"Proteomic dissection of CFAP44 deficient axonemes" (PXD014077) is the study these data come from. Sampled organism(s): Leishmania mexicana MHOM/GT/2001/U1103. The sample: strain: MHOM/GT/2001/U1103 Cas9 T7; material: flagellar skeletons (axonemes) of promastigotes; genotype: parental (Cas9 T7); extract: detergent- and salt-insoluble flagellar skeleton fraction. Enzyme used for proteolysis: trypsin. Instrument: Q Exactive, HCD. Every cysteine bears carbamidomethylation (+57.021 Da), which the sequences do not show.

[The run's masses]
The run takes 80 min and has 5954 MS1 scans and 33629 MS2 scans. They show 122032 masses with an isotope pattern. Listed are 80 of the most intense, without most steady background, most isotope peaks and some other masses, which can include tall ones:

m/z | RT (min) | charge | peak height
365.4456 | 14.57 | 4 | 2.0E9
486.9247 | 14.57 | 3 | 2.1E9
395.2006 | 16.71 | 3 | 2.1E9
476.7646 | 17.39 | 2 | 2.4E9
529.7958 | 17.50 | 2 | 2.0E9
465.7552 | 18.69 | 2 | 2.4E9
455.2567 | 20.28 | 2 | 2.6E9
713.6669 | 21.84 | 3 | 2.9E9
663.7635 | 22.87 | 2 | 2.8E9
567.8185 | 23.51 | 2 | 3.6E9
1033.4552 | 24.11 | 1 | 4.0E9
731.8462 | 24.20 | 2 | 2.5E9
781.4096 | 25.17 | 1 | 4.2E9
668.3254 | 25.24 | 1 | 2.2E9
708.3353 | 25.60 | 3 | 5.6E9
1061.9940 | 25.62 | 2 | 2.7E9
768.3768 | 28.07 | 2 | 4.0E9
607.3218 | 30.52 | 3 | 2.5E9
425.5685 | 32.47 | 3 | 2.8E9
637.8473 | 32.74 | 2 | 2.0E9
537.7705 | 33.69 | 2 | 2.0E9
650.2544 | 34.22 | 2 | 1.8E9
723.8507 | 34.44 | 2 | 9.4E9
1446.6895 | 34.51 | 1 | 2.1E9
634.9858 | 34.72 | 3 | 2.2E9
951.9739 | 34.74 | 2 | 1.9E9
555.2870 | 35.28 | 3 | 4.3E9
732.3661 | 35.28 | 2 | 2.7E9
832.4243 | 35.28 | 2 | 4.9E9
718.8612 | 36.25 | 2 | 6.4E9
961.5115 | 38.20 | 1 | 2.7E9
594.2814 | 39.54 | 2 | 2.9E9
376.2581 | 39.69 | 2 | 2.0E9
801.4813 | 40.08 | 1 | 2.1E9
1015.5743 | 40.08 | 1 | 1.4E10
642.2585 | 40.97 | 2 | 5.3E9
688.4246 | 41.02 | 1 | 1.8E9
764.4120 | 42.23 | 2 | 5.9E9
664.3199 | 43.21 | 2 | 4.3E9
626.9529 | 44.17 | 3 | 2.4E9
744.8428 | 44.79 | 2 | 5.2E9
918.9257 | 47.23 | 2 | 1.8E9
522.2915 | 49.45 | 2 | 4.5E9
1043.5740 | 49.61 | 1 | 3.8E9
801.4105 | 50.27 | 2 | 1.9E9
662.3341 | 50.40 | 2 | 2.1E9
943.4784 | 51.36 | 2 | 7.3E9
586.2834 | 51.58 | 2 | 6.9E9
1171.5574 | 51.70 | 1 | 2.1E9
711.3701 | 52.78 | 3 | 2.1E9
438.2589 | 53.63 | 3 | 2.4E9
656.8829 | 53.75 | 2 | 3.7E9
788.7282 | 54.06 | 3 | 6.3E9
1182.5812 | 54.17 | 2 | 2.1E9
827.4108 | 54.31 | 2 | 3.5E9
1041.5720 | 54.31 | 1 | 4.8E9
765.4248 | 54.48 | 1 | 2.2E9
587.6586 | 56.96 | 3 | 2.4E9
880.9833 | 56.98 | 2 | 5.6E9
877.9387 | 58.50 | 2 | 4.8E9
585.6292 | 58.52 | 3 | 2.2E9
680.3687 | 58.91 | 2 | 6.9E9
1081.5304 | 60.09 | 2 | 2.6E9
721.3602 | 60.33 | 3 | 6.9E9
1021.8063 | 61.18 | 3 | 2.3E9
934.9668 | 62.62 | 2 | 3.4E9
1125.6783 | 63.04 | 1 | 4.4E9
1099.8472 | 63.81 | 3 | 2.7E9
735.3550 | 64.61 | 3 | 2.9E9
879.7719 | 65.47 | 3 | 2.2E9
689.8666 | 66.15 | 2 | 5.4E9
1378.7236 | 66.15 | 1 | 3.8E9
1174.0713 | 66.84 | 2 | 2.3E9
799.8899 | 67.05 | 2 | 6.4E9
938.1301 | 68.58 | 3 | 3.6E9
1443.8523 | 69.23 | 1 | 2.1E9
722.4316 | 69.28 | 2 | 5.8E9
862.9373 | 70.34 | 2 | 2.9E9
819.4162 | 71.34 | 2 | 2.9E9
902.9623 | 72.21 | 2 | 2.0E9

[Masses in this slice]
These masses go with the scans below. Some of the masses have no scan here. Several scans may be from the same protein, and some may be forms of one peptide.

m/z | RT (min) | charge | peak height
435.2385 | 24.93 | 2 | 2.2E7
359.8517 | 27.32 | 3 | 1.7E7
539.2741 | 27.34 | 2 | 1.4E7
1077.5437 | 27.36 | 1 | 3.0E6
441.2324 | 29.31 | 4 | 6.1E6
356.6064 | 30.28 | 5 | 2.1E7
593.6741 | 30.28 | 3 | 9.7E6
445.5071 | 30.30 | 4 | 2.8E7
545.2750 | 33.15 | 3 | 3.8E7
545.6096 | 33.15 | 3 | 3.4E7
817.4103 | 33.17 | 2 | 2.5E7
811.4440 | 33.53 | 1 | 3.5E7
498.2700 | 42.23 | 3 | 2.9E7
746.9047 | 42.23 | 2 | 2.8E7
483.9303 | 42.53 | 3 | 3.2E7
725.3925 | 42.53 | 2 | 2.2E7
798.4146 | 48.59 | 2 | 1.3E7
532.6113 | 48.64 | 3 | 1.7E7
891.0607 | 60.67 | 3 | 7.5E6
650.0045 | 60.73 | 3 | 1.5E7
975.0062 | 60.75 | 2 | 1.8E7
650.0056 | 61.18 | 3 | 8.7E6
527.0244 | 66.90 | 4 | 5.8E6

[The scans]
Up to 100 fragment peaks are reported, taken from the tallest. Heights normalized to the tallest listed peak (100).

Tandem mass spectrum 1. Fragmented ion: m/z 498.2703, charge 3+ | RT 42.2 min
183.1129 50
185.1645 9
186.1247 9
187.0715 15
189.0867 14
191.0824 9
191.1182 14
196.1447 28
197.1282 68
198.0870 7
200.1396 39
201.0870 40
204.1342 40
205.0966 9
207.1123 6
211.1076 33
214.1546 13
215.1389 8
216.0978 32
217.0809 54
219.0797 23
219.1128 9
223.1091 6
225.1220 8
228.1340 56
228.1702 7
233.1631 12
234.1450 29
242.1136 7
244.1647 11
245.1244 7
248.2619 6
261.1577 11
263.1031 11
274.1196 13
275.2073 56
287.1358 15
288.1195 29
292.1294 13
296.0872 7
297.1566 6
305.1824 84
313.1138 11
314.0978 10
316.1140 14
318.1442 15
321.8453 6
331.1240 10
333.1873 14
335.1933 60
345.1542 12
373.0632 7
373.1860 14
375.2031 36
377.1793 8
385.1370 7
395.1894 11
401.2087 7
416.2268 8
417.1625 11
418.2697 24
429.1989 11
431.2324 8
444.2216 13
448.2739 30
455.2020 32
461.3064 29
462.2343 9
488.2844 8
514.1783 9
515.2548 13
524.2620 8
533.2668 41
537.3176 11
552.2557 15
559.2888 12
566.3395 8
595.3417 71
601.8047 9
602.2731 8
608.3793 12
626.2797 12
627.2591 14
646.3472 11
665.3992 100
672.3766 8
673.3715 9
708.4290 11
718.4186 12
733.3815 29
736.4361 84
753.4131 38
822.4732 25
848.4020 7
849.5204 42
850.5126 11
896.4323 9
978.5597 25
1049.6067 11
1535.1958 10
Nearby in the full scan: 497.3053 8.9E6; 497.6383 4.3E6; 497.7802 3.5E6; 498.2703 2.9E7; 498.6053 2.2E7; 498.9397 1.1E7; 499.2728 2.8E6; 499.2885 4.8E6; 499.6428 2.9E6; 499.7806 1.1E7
First choice: LNTDAELAGFSVKK
Confidence: 99%
Close rivals: none in contention
Source protein: Elongation factor Tu (LMXM_18_0740, E9ARL1)
Marked peaks:
- a2, 200.14
- b2-NH3, 211.11
- b2, 228.13
- GFS-H2O internal, 274.12
- y2, 275.21
- TDA internal, 288.12
- GFS internal, 292.13
- NTD-H2O internal, 313.11
- DAE internal, 316.11
- NTD internal, 331.12
- TDAE internal, 417.16
- DAEL internal, 429.20
- y4, 461.31
- b5, 515.25
- y5, 608.38
- b6-H2O, 626.28
- b6-NH3, 627.26
- y6, 665.40
- y7-H2O, 718.42
- y7, 736.44
- y8, 849.52
- y9, 978.56
- y10, 1049.61
Likely interfering peptide: TANIFLTSK, charge 2, m/z 497.78; its peaks: y2 234.15, b3 287.14, y3 335.19, y4 448.27, y5 595.34, y6 708.43, y7 822.47

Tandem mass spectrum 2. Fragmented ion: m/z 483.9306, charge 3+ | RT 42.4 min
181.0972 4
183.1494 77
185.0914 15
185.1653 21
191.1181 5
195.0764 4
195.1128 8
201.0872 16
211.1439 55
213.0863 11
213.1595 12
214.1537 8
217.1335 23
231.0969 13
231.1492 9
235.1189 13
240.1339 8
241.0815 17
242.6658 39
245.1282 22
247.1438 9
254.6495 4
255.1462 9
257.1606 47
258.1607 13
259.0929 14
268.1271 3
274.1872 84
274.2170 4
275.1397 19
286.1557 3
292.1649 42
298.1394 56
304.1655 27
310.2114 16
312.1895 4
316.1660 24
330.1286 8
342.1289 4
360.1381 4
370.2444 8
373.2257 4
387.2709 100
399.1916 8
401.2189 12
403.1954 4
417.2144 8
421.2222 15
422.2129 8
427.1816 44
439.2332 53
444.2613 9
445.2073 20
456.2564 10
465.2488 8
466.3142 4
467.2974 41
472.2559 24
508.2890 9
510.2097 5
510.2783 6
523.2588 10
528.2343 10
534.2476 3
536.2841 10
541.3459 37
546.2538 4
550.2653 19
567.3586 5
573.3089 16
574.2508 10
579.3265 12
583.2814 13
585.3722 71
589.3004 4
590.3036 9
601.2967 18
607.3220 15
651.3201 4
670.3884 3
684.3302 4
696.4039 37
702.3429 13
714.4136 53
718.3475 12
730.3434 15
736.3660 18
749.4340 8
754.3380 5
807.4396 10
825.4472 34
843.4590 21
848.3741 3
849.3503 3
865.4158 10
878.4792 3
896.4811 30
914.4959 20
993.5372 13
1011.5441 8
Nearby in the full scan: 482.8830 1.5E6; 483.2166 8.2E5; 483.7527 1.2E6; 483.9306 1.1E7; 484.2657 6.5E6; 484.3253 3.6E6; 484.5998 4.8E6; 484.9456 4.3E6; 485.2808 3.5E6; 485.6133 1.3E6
First choice: YKFPAEETPIVR
Confidence: 99%
Close rivals: none in contention
Source protein: Elongation factor Tu (LMXM_18_0740, E9ARL1)
Marked peaks:
- PI-CO internal, 183.15
- IV-CO internal, 185.17
- AE internal, 201.09
- PI internal, 211.14
- ET-H2O internal, 213.09
- IV internal, 213.16
- FP-CO internal, 217.13
- ET internal, 231.10
- EE-H2O internal, 241.08
- y4++, 242.67
- FP internal, 245.13
- y2-NH3, 257.16
- EE internal, 259.09
- y2, 274.19
- b2-NH3, 275.14
- b2, 292.16
- PAE internal, 298.14
- b5++, 304.17
- PIV internal, 310.21
- TPI internal, 312.19
- FPA internal, 316.17
- AEE internal, 330.13
- EET-H2O internal, 342.13
- EET internal, 360.14
- y3-NH3, 370.24
- KFP internal, 373.23
- y3, 387.27
- b3-H2O, 421.22
- PAEE internal, 427.18
- b3, 439.23
- KFPA internal, 444.26
- FPAE internal, 445.21
- y4-H2O, 466.31
- y4-NH3, 467.30
- a4, 508.29
- b4, 536.28
- y5-H2O, 567.36
- a5, 579.33
- y5, 585.37
- b5, 607.32
- y6-H2O, 696.40
- y6, 714.41
- b6, 736.37
- y7-H2O, 825.45
- y7, 843.46
- b7-NH3, 848.37
- b7, 865.42
- y8-H2O, 896.48
- y8, 914.50
- y9-H2O, 993.54
- y9, 1011.54

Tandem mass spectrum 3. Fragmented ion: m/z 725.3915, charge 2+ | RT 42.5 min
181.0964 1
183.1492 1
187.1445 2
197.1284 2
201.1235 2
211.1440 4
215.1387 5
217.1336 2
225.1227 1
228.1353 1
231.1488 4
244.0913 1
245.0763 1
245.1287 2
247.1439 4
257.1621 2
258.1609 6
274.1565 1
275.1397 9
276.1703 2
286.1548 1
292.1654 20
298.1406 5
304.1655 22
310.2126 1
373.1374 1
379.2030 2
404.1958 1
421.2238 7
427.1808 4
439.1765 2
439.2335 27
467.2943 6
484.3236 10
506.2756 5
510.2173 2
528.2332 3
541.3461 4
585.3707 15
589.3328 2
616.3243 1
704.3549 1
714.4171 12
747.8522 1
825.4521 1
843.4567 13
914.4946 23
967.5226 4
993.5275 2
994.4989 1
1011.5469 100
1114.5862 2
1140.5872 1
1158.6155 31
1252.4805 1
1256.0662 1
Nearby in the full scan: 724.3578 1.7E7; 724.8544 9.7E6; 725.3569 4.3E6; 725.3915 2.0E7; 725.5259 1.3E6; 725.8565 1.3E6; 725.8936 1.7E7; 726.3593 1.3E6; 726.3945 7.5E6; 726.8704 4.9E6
Same neutral mass as scan 2, in a different charge state and at about the same time. Shared peaks include scan 2's b2, b3, y5, y6, y7, y8 and y9.
First choice: YKFPAEETPIVR
Confidence: 99%
Close rivals: none in contention
Source protein: Elongation factor Tu (LMXM_18_0740, E9ARL1)
Marked peaks:
- PI-CO internal, 183.15
- PI internal, 211.14
- FP-CO internal, 217.13
- FP internal, 245.13
- y2-NH3, 257.16
- b2-H2O, 274.16
- b2-NH3, 275.14
- KF internal, 276.17
- b2, 292.17
- PAE internal, 298.14
- PIV internal, 310.21
- b3-H2O, 421.22
- PAEE internal, 427.18
- b3, 439.23
- y4-NH3, 467.29
- y4, 484.32
- y9++, 506.28
- PAEET internal, 528.23
- y5, 585.37
- y6, 714.42
- y7-H2O, 825.45
- y7, 843.46
- y8, 914.49
- y9-H2O, 993.53
- y9, 1011.55
- y10, 1158.62

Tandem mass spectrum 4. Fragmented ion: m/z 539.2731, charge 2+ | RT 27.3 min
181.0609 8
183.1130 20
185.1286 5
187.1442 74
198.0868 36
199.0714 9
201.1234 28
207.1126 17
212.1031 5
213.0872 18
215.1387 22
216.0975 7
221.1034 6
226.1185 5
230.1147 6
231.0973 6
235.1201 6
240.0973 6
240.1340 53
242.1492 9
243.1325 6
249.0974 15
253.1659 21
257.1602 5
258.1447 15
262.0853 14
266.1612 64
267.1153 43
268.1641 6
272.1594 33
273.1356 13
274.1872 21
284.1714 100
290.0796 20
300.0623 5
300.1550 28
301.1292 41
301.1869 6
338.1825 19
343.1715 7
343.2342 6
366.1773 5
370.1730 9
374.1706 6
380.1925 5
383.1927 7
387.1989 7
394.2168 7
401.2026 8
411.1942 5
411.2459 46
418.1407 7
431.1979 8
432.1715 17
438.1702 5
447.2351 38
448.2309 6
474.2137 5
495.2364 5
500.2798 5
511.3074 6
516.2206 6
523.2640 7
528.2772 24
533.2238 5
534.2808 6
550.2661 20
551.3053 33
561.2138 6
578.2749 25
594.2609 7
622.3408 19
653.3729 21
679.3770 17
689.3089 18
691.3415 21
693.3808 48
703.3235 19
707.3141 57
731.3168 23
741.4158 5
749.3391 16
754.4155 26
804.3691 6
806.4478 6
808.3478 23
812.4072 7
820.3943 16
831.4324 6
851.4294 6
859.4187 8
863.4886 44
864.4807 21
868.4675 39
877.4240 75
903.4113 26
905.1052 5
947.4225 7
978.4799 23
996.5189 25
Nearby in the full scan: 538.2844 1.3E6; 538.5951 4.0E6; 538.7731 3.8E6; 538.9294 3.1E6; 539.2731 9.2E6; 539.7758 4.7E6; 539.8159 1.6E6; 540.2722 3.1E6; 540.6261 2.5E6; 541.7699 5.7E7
First choice: VTGIEMYHK
Confidence: 99%
Close rivals: none in contention
Source protein: Elongation factor Tu (LMXM_18_0740, E9ARL1)
Marked peaks:
- b2-H2O, 183.11
- b2, 201.12
- b3-H2O, 240.13
- b3, 258.14
- y2-H2O, 266.16
- TGI internal, 272.16
- y2, 284.17
- GIE internal, 300.16
- TGIE internal, 401.20
- GIEM internal, 431.20
- MYH internal, 432.17
- y3, 447.24
- EMYH internal, 561.21
- y4, 578.27
- y5-H2O, 689.31
- y5, 707.31
- y6, 820.39
- y7-H2O, 859.42
- y7, 877.42
- y8, 978.48

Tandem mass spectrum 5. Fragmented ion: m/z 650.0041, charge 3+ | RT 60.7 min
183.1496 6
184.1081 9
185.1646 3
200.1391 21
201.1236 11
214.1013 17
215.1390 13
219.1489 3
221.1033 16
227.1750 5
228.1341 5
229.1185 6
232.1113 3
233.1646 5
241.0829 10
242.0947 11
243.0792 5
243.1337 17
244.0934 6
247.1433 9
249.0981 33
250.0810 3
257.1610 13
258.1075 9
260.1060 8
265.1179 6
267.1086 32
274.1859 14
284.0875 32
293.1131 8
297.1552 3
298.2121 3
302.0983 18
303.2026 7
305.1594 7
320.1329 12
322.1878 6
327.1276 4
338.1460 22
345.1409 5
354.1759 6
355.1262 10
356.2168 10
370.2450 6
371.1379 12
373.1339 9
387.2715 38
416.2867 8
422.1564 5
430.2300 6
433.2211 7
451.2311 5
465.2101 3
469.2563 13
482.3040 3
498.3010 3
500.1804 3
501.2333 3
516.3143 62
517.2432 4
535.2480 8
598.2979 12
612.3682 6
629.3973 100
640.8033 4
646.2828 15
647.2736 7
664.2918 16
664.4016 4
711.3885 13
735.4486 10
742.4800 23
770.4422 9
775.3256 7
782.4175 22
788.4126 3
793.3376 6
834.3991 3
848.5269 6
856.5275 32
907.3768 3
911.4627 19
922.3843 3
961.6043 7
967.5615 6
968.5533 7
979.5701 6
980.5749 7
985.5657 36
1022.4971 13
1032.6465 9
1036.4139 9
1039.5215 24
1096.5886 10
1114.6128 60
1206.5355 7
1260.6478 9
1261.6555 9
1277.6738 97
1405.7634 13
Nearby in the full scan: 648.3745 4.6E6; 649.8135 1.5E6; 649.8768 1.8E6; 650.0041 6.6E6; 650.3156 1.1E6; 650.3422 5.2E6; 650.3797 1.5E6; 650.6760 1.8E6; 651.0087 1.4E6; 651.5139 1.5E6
First choice: AVEGDAKYEENILELVR
Confidence: 99%
Close rivals: none in contention
Source protein: Elongation factor Tu (LMXM_18_0740, E9ARL1)
Marked peaks:
- AK internal, 200.14
- VE-CO internal, 201.12
- LE-CO internal, 215.14
- IL internal, 227.18
- NI internal, 228.13
- VE internal, 229.12
- LE internal, 243.13
- EN internal, 244.09
- y2-NH3, 257.16
- YE-CO internal, 265.12
- y2, 274.19
- EGD-H2O internal, 284.09
- YE internal, 293.11
- EGD internal, 302.10
- EEN-H2O internal, 355.13
- ILE internal, 356.22
- y3-NH3, 370.25
- EEN internal, 373.13
- y3, 387.27
- YEE internal, 422.16
- y4-H2O, 498.30
- y4, 516.31
- y5-NH3, 612.37
- y5, 629.40
- y6, 742.48
- b8, 834.40
- y7, 856.53
- y8-H2O, 967.56
- y8-NH3, 968.55
- y8, 985.57
- y9-H2O, 1096.59
- y9, 1114.61
- b11, 1206.54
- y10-NH3, 1260.65
- y10-NH3 iso1, 1261.66
- y10, 1277.67
- y11, 1405.76

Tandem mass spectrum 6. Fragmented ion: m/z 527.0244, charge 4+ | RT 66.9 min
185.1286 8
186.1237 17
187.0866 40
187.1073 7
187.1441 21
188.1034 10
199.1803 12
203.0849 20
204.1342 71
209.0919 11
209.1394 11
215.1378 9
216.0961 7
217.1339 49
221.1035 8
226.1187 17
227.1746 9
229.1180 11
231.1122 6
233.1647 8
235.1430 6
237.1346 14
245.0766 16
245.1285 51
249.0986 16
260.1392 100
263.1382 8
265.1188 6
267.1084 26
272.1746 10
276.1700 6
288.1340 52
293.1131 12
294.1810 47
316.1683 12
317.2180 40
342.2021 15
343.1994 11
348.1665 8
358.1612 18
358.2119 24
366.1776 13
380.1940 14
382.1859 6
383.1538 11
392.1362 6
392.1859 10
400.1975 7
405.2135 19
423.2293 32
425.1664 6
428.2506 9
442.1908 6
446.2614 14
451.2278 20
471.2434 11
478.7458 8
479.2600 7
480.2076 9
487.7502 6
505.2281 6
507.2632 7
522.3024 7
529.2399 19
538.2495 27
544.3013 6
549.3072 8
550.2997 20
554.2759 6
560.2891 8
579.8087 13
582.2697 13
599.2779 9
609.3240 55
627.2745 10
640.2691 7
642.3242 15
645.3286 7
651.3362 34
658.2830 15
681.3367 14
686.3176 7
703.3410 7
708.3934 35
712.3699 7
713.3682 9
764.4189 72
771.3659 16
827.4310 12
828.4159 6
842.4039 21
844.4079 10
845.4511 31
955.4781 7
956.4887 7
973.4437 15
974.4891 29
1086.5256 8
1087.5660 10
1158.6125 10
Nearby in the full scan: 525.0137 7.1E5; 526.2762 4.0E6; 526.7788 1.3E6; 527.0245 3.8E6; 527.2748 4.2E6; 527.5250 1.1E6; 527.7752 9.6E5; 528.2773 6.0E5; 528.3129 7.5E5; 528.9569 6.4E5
First choice: NTDKPFLMAIEHVYEIGK
Confidence: 99%
Close rivals: none in contention
Source protein: Elongation factor Tu (LMXM_18_0740, E9ARL1)
Marked peaks:
- y2-H2O, 186.12
- y2-NH3, 187.11
- a2, 188.10
- y2, 204.13
- b2, 216.10
- LMA internal, 316.17
- y3, 317.22
- EHV-H2O internal, 348.17
- PFL internal, 358.21
- EHV internal, 366.18
- IEH internal, 380.19
- b7-NH3++, 400.20
- y7++, 423.23
- y4-H2O, 428.25
- b4-NH3, 442.19
- y4, 446.26
- AIEH internal, 451.23
- y8-H2O++, 478.75
- IEHV internal, 479.26
- y8++, 487.75
- EHVY internal, 529.24
- PFLMA internal, 560.29
- y10++, 579.81
- y5, 609.32
- y11++, 645.33
- b6-NH3, 686.32
- b6, 703.34
- y6, 708.39
- y7-H2O, 827.43
- y7-NH3, 828.42
- y7, 845.45
- y8-H2O, 956.49
- y8, 974.49
- y9, 1087.57
- y10, 1158.61

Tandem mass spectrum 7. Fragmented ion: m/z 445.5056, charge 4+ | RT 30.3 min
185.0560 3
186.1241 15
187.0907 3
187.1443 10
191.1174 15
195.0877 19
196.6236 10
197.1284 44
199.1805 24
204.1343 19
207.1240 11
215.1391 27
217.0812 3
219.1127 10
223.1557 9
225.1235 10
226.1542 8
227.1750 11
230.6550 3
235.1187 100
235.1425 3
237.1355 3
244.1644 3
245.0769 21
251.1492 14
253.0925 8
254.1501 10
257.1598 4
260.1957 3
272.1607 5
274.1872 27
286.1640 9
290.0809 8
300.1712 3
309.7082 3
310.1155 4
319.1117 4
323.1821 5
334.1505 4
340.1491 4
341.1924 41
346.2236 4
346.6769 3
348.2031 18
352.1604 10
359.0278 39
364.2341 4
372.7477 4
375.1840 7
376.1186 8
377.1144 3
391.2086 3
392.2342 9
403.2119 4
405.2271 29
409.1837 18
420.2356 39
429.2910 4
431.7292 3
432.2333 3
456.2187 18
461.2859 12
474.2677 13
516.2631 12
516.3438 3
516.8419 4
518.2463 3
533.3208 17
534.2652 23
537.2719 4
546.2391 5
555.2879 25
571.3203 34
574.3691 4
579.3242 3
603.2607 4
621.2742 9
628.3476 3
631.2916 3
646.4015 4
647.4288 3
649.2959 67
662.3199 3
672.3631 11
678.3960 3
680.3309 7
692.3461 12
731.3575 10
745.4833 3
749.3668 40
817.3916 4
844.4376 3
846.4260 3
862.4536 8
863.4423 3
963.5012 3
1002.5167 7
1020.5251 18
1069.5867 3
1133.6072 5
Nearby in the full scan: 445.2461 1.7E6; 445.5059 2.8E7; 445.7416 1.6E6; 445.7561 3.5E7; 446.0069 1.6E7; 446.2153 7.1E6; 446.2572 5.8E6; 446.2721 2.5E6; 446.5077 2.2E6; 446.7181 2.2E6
First choice: GKPHLIIGTIGHVDHGK
Confidence: 99%
Close rivals: none in contention
Source protein: Elongation factor Tu (LMXM_18_0740, E9ARL1)
Marked peaks:
- b2, 186.12
- y2, 204.13
- IGT-H2O internal, 254.15
- IGT internal, 272.16
- DHG internal, 310.12
- y3-H2O, 323.18
- y3, 341.19
- y6++, 346.68
- PHL internal, 348.20
- HVD internal, 352.16
- HLI internal, 364.23
- y7++, 375.18
- b4-NH3, 403.21
- GHVD internal, 409.18
- b4, 420.24
- y8++, 431.73
- y8++ iso1, 432.23
- y4, 456.22
- PHLI internal, 461.29
- b5, 533.32
- y5-H2O, 537.27
- y5, 555.29
- PHLII internal, 574.37
- b6, 646.40
- y6, 692.35
- y7-H2O, 731.36
- y7, 749.37
- y8-H2O, 844.44
- y8, 862.45
- y9, 963.50
- y10-H2O, 1002.52
- y10, 1020.53
- y11, 1133.61

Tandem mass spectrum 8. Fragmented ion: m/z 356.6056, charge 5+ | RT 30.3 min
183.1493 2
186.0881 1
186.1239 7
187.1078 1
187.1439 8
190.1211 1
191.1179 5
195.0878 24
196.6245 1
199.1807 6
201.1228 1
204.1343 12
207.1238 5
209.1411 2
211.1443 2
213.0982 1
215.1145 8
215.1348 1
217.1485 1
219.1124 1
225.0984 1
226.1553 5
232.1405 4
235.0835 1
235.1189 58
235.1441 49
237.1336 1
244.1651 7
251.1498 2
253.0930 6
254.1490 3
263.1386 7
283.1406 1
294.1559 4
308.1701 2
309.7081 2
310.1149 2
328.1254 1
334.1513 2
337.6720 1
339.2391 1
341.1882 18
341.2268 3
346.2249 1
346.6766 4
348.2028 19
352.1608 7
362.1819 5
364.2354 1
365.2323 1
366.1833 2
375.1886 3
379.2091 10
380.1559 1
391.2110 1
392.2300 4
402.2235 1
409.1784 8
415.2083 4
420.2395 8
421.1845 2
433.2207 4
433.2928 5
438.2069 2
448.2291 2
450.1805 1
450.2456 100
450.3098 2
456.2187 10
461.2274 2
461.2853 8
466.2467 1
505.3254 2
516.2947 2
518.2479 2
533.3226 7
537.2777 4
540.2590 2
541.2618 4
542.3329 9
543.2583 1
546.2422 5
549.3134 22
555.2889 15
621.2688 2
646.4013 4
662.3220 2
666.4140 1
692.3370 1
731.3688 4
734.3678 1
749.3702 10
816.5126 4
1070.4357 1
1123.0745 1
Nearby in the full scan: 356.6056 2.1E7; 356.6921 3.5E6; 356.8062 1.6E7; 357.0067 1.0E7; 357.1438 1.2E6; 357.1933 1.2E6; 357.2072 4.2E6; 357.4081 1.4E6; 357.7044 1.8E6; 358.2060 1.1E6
The same neutral mass as scan 7, at another charge and at about the same time. Recurring here: that scan's y2, y3, y4, y5, y6, y6++, y7 and y7++.
First choice: GKPHLIIGTIGHVDHGK
Confidence: 99%
Close rivals: none in contention
Source protein: Elongation factor Tu (LMXM_18_0740, E9ARL1)
Marked peaks:
- b2, 186.12
- y2-NH3, 187.11
- y2, 204.13
- GHV internal, 294.16
- IGH internal, 308.17
- DHG internal, 310.11
- y6-H2O++, 337.67
- y3, 341.19
- y6++, 346.68
- PHL internal, 348.20
- HVD internal, 352.16
- HLI internal, 364.24
- y7-H2O++, 366.18
- y7++, 375.19
- b4-H2O, 402.22
- b4, 420.24
- y4-H2O, 438.21
- y4, 456.22
- PHLI internal, 461.29
- a5, 505.33
- b5-NH3, 516.29
- b5, 533.32
- y5-H2O, 537.28
- y5, 555.29
- b6, 646.40
- y6, 692.34
- y7-H2O, 731.37
- y7, 749.37
- b8, 816.51

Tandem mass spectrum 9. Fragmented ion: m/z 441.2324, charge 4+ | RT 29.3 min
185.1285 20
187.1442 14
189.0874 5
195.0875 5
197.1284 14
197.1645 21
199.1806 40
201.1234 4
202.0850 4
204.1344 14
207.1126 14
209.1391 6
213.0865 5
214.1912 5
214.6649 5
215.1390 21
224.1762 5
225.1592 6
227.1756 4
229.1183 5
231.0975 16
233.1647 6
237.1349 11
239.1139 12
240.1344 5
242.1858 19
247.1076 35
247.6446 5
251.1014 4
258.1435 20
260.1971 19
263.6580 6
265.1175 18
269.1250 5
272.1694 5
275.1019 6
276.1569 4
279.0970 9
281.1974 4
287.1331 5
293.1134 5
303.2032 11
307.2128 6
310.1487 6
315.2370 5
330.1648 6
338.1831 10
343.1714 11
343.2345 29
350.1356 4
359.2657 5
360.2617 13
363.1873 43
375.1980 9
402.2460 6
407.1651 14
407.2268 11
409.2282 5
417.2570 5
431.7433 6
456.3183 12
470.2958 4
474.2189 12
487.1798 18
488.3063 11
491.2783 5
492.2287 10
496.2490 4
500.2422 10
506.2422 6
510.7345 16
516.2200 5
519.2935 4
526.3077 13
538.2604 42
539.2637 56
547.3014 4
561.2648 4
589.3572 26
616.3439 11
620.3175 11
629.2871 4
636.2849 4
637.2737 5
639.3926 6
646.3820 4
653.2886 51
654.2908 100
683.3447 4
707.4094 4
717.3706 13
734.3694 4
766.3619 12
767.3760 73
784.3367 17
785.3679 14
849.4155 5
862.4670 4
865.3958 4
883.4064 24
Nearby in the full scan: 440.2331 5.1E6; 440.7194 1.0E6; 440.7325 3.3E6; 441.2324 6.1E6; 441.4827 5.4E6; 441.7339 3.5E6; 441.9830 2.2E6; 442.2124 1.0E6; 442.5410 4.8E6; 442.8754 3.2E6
First choice: KITINATHVEYESEK
Confidence: 99%
Close rivals: none in contention
Source protein: Elongation factor Tu (LMXM_18_0740, E9ARL1)
Marked peaks:
- a2, 214.19
- b2-H2O, 224.18
- b2-NH3, 225.16
- b2, 242.19
- y2-H2O, 258.14
- NAT-H2O internal, 269.13
- y2, 276.16
- NAT internal, 287.13
- ATH internal, 310.15
- a3, 315.24
- THV internal, 338.18
- b3, 343.23
- y3, 363.19
- b8-NH3++, 431.74
- b4, 456.32
- y4-H2O, 474.22
- y4, 492.23
- b13+++, 496.25
- y8++, 510.73
- b14+++, 539.26
- y9++, 561.26
- y5-H2O, 637.27
- y6, 784.34
- b8-NH3, 862.47
- y7-H2O, 865.40
- y7, 883.41

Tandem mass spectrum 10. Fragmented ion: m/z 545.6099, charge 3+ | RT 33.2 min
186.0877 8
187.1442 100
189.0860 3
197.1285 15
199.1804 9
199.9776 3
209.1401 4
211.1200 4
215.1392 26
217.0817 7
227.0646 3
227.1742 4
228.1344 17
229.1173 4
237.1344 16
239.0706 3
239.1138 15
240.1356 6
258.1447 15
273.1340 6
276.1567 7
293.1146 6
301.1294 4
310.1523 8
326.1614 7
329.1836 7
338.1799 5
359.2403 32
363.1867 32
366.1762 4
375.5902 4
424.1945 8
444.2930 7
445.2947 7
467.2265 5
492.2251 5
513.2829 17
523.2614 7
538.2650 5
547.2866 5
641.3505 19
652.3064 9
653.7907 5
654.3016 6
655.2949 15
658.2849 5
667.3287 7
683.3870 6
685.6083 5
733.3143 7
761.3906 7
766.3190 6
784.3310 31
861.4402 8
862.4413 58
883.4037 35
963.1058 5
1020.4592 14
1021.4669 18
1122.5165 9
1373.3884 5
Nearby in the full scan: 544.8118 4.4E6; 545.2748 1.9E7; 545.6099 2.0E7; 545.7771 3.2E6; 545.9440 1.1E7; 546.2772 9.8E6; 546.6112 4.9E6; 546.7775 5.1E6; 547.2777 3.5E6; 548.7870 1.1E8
First choice: ITINATHVEYESEK isolated at M+1
Confidence: 99%
Close rivals: none in contention
Source protein: Elongation factor Tu (LMXM_18_0740, E9ARL1)
Marked peaks:
- NA internal, 186.09
- a2, 187.14
- ES-CO internal, 189.09
- b2-H2O, 197.13
- HV-CO internal, 209.14
- TH-CO internal, 211.12
- b2, 215.14
- ES internal, 217.08
- IN internal, 228.13
- VE internal, 229.12
- HV internal, 237.13
- TH internal, 239.11
- y2-H2O, 258.14
- y2, 276.16
- EY internal, 293.11
- ATH internal, 310.15
- TIN internal, 329.18
- THV internal, 338.18
- y3, 363.19
- HVE internal, 366.18
- NATH internal, 424.19
- THVE internal, 467.23
- y4, 492.23
- y11++, 653.79
- y5, 655.29
- y6-H2O, 766.32
- y6, 784.33
- y7, 883.40
- y8, 1020.46
- y8 iso1, 1021.47

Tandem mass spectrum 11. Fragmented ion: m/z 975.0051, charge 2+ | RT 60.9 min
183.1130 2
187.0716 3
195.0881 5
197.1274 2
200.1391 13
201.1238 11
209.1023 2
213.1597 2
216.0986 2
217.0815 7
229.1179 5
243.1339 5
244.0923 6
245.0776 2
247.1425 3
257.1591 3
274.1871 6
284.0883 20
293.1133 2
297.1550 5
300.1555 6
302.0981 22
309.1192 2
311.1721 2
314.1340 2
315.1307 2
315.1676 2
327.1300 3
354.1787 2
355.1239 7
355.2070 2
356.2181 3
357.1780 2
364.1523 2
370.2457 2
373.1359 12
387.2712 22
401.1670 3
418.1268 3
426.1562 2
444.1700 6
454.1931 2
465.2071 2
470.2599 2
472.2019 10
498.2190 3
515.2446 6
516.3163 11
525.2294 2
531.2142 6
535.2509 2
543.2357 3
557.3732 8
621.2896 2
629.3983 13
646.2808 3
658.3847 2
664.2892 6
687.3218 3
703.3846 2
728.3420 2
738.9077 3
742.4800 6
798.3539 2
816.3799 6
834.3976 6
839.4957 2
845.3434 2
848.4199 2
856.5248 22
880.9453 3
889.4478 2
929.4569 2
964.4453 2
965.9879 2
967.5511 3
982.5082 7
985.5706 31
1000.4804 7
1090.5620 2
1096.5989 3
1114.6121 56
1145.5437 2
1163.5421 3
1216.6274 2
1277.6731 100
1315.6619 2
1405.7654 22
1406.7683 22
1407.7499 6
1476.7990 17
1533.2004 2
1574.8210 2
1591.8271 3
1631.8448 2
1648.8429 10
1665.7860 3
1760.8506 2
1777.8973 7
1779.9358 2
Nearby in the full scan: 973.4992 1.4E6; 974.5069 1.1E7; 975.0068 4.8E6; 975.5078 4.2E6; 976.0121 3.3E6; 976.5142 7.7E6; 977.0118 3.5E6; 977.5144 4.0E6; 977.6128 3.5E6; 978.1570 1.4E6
First choice: AVEGDAKYEENILELVR isolated at M+1
Confidence: 99%
Close rivals: none in contention
Source protein: Elongation factor Tu (LMXM_18_0740, E9ARL1)
Marked peaks:
- EG internal, 187.07
- AK internal, 200.14
- VE-CO internal, 201.12
- LV internal, 213.16
- EN-CO internal, 216.10
- VE internal, 229.12
- LE internal, 243.13
- EN internal, 244.09
- y2-NH3, 257.16
- y2, 274.19
- EGD-H2O internal, 284.09
- YE internal, 293.11
- b3, 300.16
- EGD internal, 302.10
- DAK internal, 315.17
- EEN-H2O internal, 355.12
- ILE internal, 356.22
- b4, 357.18
- y3-NH3, 370.25
- EEN internal, 373.14
- y3, 387.27
- VEGD internal, 401.17
- b5-H2O, 454.19
- ENIL internal, 470.26
- b5, 472.20
- a6, 515.24
- y4, 516.32
- b6-H2O, 525.23
- b6, 543.24
- y5, 629.40
- y11++, 703.38
- y12++, 738.91
- y6, 742.48
- b8-H2O, 816.38
- b8, 834.40
- y7-NH3, 839.50
- y7, 856.52
- y15-NH3++, 880.95
- y15++, 889.45
- prec-NH3++, 965.99
- y8-H2O, 967.55
- y8, 985.57
- y9-H2O, 1096.60
- y9, 1114.61
- y10, 1277.67
- y11, 1405.77
- y11 iso1, 1406.77
- y12, 1476.80
- y13-NH3, 1574.82
- y13, 1591.83
- y14-NH3, 1631.84
- y14, 1648.84
- y15-NH3, 1760.85
- y15, 1777.90

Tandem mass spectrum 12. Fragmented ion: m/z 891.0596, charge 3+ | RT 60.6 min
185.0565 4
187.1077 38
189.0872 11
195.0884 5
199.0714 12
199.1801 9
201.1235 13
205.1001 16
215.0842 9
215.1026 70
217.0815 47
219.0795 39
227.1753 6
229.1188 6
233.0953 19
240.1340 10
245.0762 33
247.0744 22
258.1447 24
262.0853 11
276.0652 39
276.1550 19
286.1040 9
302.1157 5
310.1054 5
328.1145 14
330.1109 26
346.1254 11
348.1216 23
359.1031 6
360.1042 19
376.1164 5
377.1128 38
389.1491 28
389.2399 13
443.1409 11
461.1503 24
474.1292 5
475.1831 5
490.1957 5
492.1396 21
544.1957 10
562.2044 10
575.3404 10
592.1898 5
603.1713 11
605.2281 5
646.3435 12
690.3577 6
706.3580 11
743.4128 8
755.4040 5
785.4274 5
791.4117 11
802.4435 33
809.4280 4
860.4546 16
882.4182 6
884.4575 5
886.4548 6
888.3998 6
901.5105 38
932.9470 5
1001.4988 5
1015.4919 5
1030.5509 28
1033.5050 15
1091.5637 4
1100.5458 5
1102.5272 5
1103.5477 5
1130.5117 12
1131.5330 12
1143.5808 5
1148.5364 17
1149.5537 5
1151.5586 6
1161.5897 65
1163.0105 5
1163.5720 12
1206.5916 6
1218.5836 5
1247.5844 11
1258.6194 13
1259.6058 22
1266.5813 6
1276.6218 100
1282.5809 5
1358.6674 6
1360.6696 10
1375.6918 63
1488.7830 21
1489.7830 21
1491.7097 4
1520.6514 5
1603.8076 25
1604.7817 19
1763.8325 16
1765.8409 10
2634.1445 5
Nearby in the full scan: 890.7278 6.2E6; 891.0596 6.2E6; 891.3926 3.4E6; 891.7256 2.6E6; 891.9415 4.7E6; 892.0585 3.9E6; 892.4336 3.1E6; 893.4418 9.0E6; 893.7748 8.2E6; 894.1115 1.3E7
First choice: VDMTDEDTCDLVDMEVREQLEK isolated at M+1
Confidence: 99%
Close rivals: none in contention
Source protein: Elongation factor Tu (LMXM_18_0740, E9ARL1)
Marked peaks:
- a2, 187.11
- TD-CO internal, 189.09
- TD-H2O internal, 199.07
- DL-CO internal, 201.12
- MT-CO internal, 205.10
- MT-H2O internal, 215.08
- b2, 215.10
- TD internal, 217.08
- DM-CO internal, 219.08
- DL internal, 229.12
- MT internal, 233.10
- DE internal, 245.08
- DM internal, 247.07
- y2-H2O, 258.14
- TC internal, 262.09
- CD internal, 276.07
- y2, 276.16
- TDE-H2O internal, 328.11
- DMT-H2O internal, 330.11
- TDE internal, 346.13
- DMT internal, 348.12
- DTC-H2O internal, 359.10
- DED internal, 360.10
- DME internal, 376.12
- DTC internal, 377.11
- CDL internal, 389.15
- y3, 389.24
- TDED internal, 461.15
- VDME internal, 475.18
- TCDL internal, 490.20
- DTCD internal, 492.14
- y5, 646.34
- y6-NH3, 785.43
- y6, 802.44
- y14++, 882.42
- y7, 901.51
- y15++, 932.95
- y8, 1030.55
- y9-H2O, 1143.58
- y9, 1161.59
- y19++, 1163.01
- y10-H2O, 1258.62
- y10-NH3, 1259.61
- y10, 1276.62
- y11-NH3, 1358.67
- y11, 1375.69
- y12, 1488.78
- y12 iso1, 1489.78
- y13, 1603.81
- y14, 1763.83

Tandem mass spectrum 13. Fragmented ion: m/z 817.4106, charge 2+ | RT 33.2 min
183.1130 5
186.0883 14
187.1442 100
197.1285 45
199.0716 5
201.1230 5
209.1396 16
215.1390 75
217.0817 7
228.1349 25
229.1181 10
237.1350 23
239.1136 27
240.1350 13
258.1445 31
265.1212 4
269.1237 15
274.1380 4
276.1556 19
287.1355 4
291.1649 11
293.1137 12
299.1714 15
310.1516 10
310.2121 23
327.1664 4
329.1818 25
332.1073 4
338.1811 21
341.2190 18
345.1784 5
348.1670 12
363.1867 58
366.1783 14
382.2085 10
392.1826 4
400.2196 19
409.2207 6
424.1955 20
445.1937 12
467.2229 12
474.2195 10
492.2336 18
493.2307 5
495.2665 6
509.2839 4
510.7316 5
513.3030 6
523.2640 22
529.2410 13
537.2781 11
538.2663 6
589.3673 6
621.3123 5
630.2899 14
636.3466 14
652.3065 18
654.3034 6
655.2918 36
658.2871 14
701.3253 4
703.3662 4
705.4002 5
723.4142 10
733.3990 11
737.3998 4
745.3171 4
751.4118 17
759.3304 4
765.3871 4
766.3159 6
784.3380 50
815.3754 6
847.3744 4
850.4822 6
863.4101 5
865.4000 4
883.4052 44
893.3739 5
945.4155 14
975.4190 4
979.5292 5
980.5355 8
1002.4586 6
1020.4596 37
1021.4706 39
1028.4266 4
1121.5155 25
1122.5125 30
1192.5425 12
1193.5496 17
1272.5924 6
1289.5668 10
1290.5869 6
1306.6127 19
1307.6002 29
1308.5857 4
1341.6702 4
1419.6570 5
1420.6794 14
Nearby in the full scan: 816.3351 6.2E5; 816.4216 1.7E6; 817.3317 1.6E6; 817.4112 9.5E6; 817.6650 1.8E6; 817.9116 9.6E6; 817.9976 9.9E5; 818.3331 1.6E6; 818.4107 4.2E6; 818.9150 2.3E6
Compared with scan 9, the neutral mass is about 128.09 Da lighter. Shared peaks include that scan's y2, y3, y4, y6, y7 and y8++. Moved by the same mass: that scan's b3 to 215.14 (b2 here).
First choice: ITINATHVEYESEK
Confidence: 99%
Close rivals: none in contention
Source protein: Elongation factor Tu (LMXM_18_0740, E9ARL1)
Marked peaks:
- NA internal, 186.09
- a2, 187.14
- b2-H2O, 197.13
- ES-H2O internal, 199.07
- VE-CO internal, 201.12
- HV-CO internal, 209.14
- b2, 215.14
- ES internal, 217.08
- IN internal, 228.13
- VE internal, 229.12
- HV internal, 237.14
- TH internal, 239.11
- y2-H2O, 258.14
- NAT-H2O internal, 269.12
- y2, 276.16
- NAT internal, 287.14
- EY internal, 293.11
- INA internal, 299.17
- ATH internal, 310.15
- b3-H2O, 310.21
- TIN internal, 329.18
- THV internal, 338.18
- y3-H2O, 345.18
- HVE-H2O internal, 348.17
- y3, 363.19
- HVE internal, 366.18
- VEY internal, 392.18
- TINA internal, 400.22
- ATHV internal, 409.22
- NATH internal, 424.20
- THVE internal, 467.22
- y4-H2O, 474.22
- y4, 492.23
- y8++, 510.73
- b5, 513.30
- HVEY internal, 529.24
- y5, 655.29
- y12-H2O++, 701.33
- a7, 723.41
- b7-H2O, 733.40
- b7, 751.41
- y6-H2O, 766.32
- y6, 784.34
- b8, 850.48
- y7-H2O, 865.40
- y7, 883.41
- b9, 979.53
- y8-H2O, 1002.46
- y8, 1020.46
- y8 iso1, 1021.47
- y9, 1121.52
- y9 iso1, 1122.51
- y10, 1192.54
- y10 iso1, 1193.55
- y11-NH3, 1289.57
- y11, 1306.61
- y12, 1419.66

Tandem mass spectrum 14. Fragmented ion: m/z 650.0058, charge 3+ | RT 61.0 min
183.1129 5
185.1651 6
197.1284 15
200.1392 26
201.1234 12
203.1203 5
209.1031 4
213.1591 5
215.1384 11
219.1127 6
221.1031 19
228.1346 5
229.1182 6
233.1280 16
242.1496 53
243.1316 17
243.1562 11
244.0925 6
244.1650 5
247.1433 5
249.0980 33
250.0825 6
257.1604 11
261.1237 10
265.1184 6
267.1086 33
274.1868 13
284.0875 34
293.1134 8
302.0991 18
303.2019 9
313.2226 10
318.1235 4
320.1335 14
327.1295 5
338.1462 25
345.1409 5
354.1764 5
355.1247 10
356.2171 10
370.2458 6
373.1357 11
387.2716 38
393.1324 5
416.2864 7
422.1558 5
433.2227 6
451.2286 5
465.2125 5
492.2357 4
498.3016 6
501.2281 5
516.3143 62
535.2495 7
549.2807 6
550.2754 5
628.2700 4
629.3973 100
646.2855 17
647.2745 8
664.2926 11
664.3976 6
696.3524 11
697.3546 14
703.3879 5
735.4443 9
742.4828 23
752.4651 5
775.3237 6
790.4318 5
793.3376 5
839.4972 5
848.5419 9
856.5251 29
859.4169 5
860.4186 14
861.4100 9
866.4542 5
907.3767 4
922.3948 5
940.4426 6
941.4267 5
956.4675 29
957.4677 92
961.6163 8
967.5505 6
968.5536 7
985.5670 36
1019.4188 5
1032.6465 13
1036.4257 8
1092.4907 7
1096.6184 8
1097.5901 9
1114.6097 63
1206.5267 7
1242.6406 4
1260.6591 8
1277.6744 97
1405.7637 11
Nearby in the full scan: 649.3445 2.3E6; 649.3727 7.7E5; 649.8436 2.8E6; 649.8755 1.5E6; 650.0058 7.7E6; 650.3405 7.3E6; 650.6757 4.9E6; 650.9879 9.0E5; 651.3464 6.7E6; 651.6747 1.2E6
The same precursor as scan 5 and at about the same time. Recurring here: that scan's y4, y5, y6, y7, y8, y9, y10 and y11.
First choice: AVEGDAKYEENILELVR
Confidence: 99%
Close rivals: none in contention
Source protein: Elongation factor Tu (LMXM_18_0740, E9ARL1)
Marked peaks:
- GDA internal, 244.09
- y2-NH3, 257.16
- y2, 274.19
- EGD-H2O internal, 284.09
- EGD internal, 302.10
- EEN-H2O internal, 355.12
- ILE internal, 356.22
- y3-NH3, 370.25
- EEN internal, 373.14
- y3, 387.27
- YEE internal, 422.16
- y4-H2O, 498.30
- y4, 516.31
- y5, 629.40
- y11++, 703.39
- y6, 742.48
- y7-NH3, 839.50
- y7, 856.53
- y8-H2O, 967.55
- y8-H2O iso1, 968.55
- y8, 985.57
- b10, 1092.49
- y9-NH3, 1097.59
- y9, 1114.61
- b11, 1206.53
- y10, 1277.67
- y11, 1405.76
Likely interfering peptide: LGAVPYFTLCR, charge 2, m/z 648.84; its peaks: b3 242.15, y4 549.28, y5 696.35, y6 859.42, y7 956.47

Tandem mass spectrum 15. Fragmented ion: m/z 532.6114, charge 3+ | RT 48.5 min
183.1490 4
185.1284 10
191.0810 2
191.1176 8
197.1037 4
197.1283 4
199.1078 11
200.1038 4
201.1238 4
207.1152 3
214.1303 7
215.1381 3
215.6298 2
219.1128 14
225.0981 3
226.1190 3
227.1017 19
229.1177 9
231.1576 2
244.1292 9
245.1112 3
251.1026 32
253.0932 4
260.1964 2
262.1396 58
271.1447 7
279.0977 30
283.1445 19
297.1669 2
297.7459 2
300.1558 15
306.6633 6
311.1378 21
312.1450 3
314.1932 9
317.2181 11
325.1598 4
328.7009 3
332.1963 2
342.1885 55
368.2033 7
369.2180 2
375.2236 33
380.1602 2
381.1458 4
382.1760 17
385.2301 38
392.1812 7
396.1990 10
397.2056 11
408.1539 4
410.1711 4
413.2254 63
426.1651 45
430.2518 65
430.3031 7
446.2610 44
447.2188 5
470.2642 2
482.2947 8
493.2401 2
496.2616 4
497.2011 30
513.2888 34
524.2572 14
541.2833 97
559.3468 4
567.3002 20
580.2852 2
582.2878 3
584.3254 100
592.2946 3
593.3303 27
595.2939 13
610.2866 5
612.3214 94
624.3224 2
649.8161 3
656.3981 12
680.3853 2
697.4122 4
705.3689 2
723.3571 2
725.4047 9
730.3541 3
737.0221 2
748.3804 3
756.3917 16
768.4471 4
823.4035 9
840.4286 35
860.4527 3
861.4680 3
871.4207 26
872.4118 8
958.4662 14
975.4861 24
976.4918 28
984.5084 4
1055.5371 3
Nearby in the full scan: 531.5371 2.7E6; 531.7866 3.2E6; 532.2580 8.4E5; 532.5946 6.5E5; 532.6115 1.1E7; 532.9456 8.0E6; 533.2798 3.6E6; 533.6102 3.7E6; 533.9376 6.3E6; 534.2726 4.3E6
First choice: RGQAQALDYFAIDK
Confidence: 99%
Close rivals: none in contention
Source protein: Elongation factor Tu (LMXM_18_0740, E9ARL1)
Marked peaks:
- AL internal, 185.13
- FA-CO internal, 191.12
- b2-NH3, 197.10
- QA internal, 200.10
- LD-CO internal, 201.12
- b4++, 207.12
- b2, 214.13
- FA internal, 219.11
- LD internal, 229.12
- y2-H2O, 244.13
- y2-NH3, 245.11
- DY-CO internal, 251.10
- y2, 262.14
- b5++, 271.14
- DY internal, 279.10
- YF-CO internal, 283.14
- y5++, 297.17
- ALD internal, 300.16
- b6++, 306.66
- YF internal, 311.14
- a3, 314.19
- b3-NH3, 325.16
- FAI internal, 332.20
- b3, 342.19
- y3, 375.22
- YFA internal, 382.18
- a4, 385.23
- LDY internal, 392.18
- b4-NH3, 396.20
- b4, 413.23
- DYF internal, 426.17
- y4, 446.26
- b9-H2O++, 493.24
- DYFA internal, 497.20
- a5, 513.29
- b5-NH3, 524.26
- b5, 541.28
- a6, 584.33
- y10++, 592.29
- y5, 593.33
- b6-NH3, 595.29
- b6, 612.32
- a7, 697.41
- b7, 725.40
- y6, 756.39
- b8-NH3, 823.40
- b8, 840.43
- y7, 871.42
- y8, 984.51
- y9, 1055.54
Likely interfering peptide: QLRDAYIDHAGGGIPEIGIK, charge 4, m/z 531.54; its peaks: y2 260.20, y3 317.22, y4 430.30, y5 559.35, y6 656.40, b8 975.49

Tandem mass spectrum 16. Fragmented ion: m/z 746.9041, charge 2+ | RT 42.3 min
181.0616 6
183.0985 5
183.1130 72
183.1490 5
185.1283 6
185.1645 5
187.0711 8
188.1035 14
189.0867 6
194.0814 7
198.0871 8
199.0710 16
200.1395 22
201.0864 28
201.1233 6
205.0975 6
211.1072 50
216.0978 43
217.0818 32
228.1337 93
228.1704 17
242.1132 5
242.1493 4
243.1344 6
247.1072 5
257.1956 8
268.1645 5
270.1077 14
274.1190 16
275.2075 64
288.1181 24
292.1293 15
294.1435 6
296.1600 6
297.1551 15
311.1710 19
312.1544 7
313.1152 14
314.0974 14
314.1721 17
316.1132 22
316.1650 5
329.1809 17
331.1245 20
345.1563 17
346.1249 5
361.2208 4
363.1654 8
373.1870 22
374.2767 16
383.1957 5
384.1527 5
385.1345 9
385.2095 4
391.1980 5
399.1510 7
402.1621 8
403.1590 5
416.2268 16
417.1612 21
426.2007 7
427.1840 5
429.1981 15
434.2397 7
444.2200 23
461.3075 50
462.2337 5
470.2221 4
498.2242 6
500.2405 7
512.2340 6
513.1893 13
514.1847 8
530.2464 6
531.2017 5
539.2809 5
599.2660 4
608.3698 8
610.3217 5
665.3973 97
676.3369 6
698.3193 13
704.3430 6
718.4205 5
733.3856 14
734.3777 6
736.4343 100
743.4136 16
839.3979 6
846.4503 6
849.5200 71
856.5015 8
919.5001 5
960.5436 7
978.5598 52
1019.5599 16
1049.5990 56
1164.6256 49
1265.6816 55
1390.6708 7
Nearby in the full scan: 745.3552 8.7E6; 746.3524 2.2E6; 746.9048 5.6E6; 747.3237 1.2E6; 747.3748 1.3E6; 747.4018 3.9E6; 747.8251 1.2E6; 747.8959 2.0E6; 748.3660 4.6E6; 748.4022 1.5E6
The same neutral mass as scan 1, at another charge and at about the same time. The peaks in common include that scan's y2, y4, y5, y6, y7, y8, y9 and y10.
First choice: LNTDAELAGFSVKK
Confidence: 99%
Close rivals: none in contention
Source protein: Elongation factor Tu (LMXM_18_0740, E9ARL1)
Marked peaks:
- LA internal, 185.13
- DA internal, 187.07
- NT-CO internal, 188.10
- TD-CO internal, 189.09
- NT-H2O internal, 198.09
- TD-H2O internal, 199.07
- a2, 200.14
- AE internal, 201.09
- GF internal, 205.10
- b2-NH3, 211.11
- NT internal, 216.10
- TD internal, 217.08
- b2, 228.13
- VK internal, 228.17
- LAG internal, 242.15
- EL internal, 243.13
- y2-H2O, 257.20
- TDA-H2O internal, 270.11
- GFS-H2O internal, 274.12
- y2, 275.21
- TDA internal, 288.12
- GFS internal, 292.13
- AEL-H2O internal, 296.16
- b3-H2O, 311.17
- b3-NH3, 312.15
- NTD-H2O internal, 313.12
- AEL internal, 314.17
- DAE internal, 316.11
- b3, 329.18
- NTD internal, 331.12
- AGFS internal, 363.17
- y3, 374.28
- AELA internal, 385.21
- GFSV internal, 391.20
- NTDA internal, 402.16
- TDAE internal, 417.16
- b4-H2O, 426.20
- b4-NH3, 427.18
- DAEL internal, 429.20
- y4, 461.31
- b5-NH3, 498.22
- y5, 608.37
- y6, 665.40
- y7-H2O, 718.42
- y7, 736.43
- y8, 849.52
- y9-H2O, 960.54
- y9, 978.56
- y10, 1049.60
- y11, 1164.63
- y12, 1265.68

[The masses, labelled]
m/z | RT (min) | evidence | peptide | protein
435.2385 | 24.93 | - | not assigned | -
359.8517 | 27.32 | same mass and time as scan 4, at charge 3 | VTGIEMYHK | Elongation factor Tu (E9ARL1)
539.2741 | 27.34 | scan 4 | VTGIEMYHK | Elongation factor Tu (E9ARL1)
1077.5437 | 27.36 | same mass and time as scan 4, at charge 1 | VTGIEMYHK | Elongation factor Tu (E9ARL1)
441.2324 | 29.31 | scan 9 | KITINATHVEYESEK | Elongation factor Tu (E9ARL1)
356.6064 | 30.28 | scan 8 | GKPHLIIGTIGHVDHGK | Elongation factor Tu (E9ARL1)
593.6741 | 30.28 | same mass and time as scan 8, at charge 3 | GKPHLIIGTIGHVDHGK | Elongation factor Tu (E9ARL1)
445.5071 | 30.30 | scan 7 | GKPHLIIGTIGHVDHGK | Elongation factor Tu (E9ARL1)
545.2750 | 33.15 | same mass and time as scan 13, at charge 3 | ITINATHVEYESEK | Elongation factor Tu (E9ARL1)
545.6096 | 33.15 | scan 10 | ITINATHVEYESEK isolated at M+1 | Elongation factor Tu (E9ARL1)
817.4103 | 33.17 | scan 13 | ITINATHVEYESEK | Elongation factor Tu (E9ARL1)
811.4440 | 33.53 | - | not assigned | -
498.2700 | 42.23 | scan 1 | LNTDAELAGFSVKK | Elongation factor Tu (E9ARL1)
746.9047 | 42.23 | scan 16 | LNTDAELAGFSVKK | Elongation factor Tu (E9ARL1)
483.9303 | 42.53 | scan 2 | YKFPAEETPIVR | Elongation factor Tu (E9ARL1)
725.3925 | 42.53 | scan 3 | YKFPAEETPIVR | Elongation factor Tu (E9ARL1)
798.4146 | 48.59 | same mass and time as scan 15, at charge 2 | RGQAQALDYFAIDK | Elongation factor Tu (E9ARL1)
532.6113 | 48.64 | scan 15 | RGQAQALDYFAIDK | Elongation factor Tu (E9ARL1)
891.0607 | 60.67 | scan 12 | VDMTDEDTCDLVDMEVREQLEK isolated at M+1 | Elongation factor Tu (E9ARL1)
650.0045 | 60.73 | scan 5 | AVEGDAKYEENILELVR | Elongation factor Tu (E9ARL1)
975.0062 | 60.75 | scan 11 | AVEGDAKYEENILELVR isolated at M+1 | Elongation factor Tu (E9ARL1)
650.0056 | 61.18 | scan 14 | AVEGDAKYEENILELVR | Elongation factor Tu (E9ARL1)
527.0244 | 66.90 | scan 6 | NTDKPFLMAIEHVYEIGK | Elongation factor Tu (E9ARL1)

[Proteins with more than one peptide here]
- Scans 1, 2, 3, 4, 5, 6, 7, 8, 9, 10, 11, 12, 13, 14, 15 and 16: 10 peptides of Elongation factor Tu (LMXM_18_0740, E9ARL1). These scans cover residues 20-36, 50-63, 71-85, 149-182, 188-204, 216-233, 251-264 and 269-277 of its 466 residues.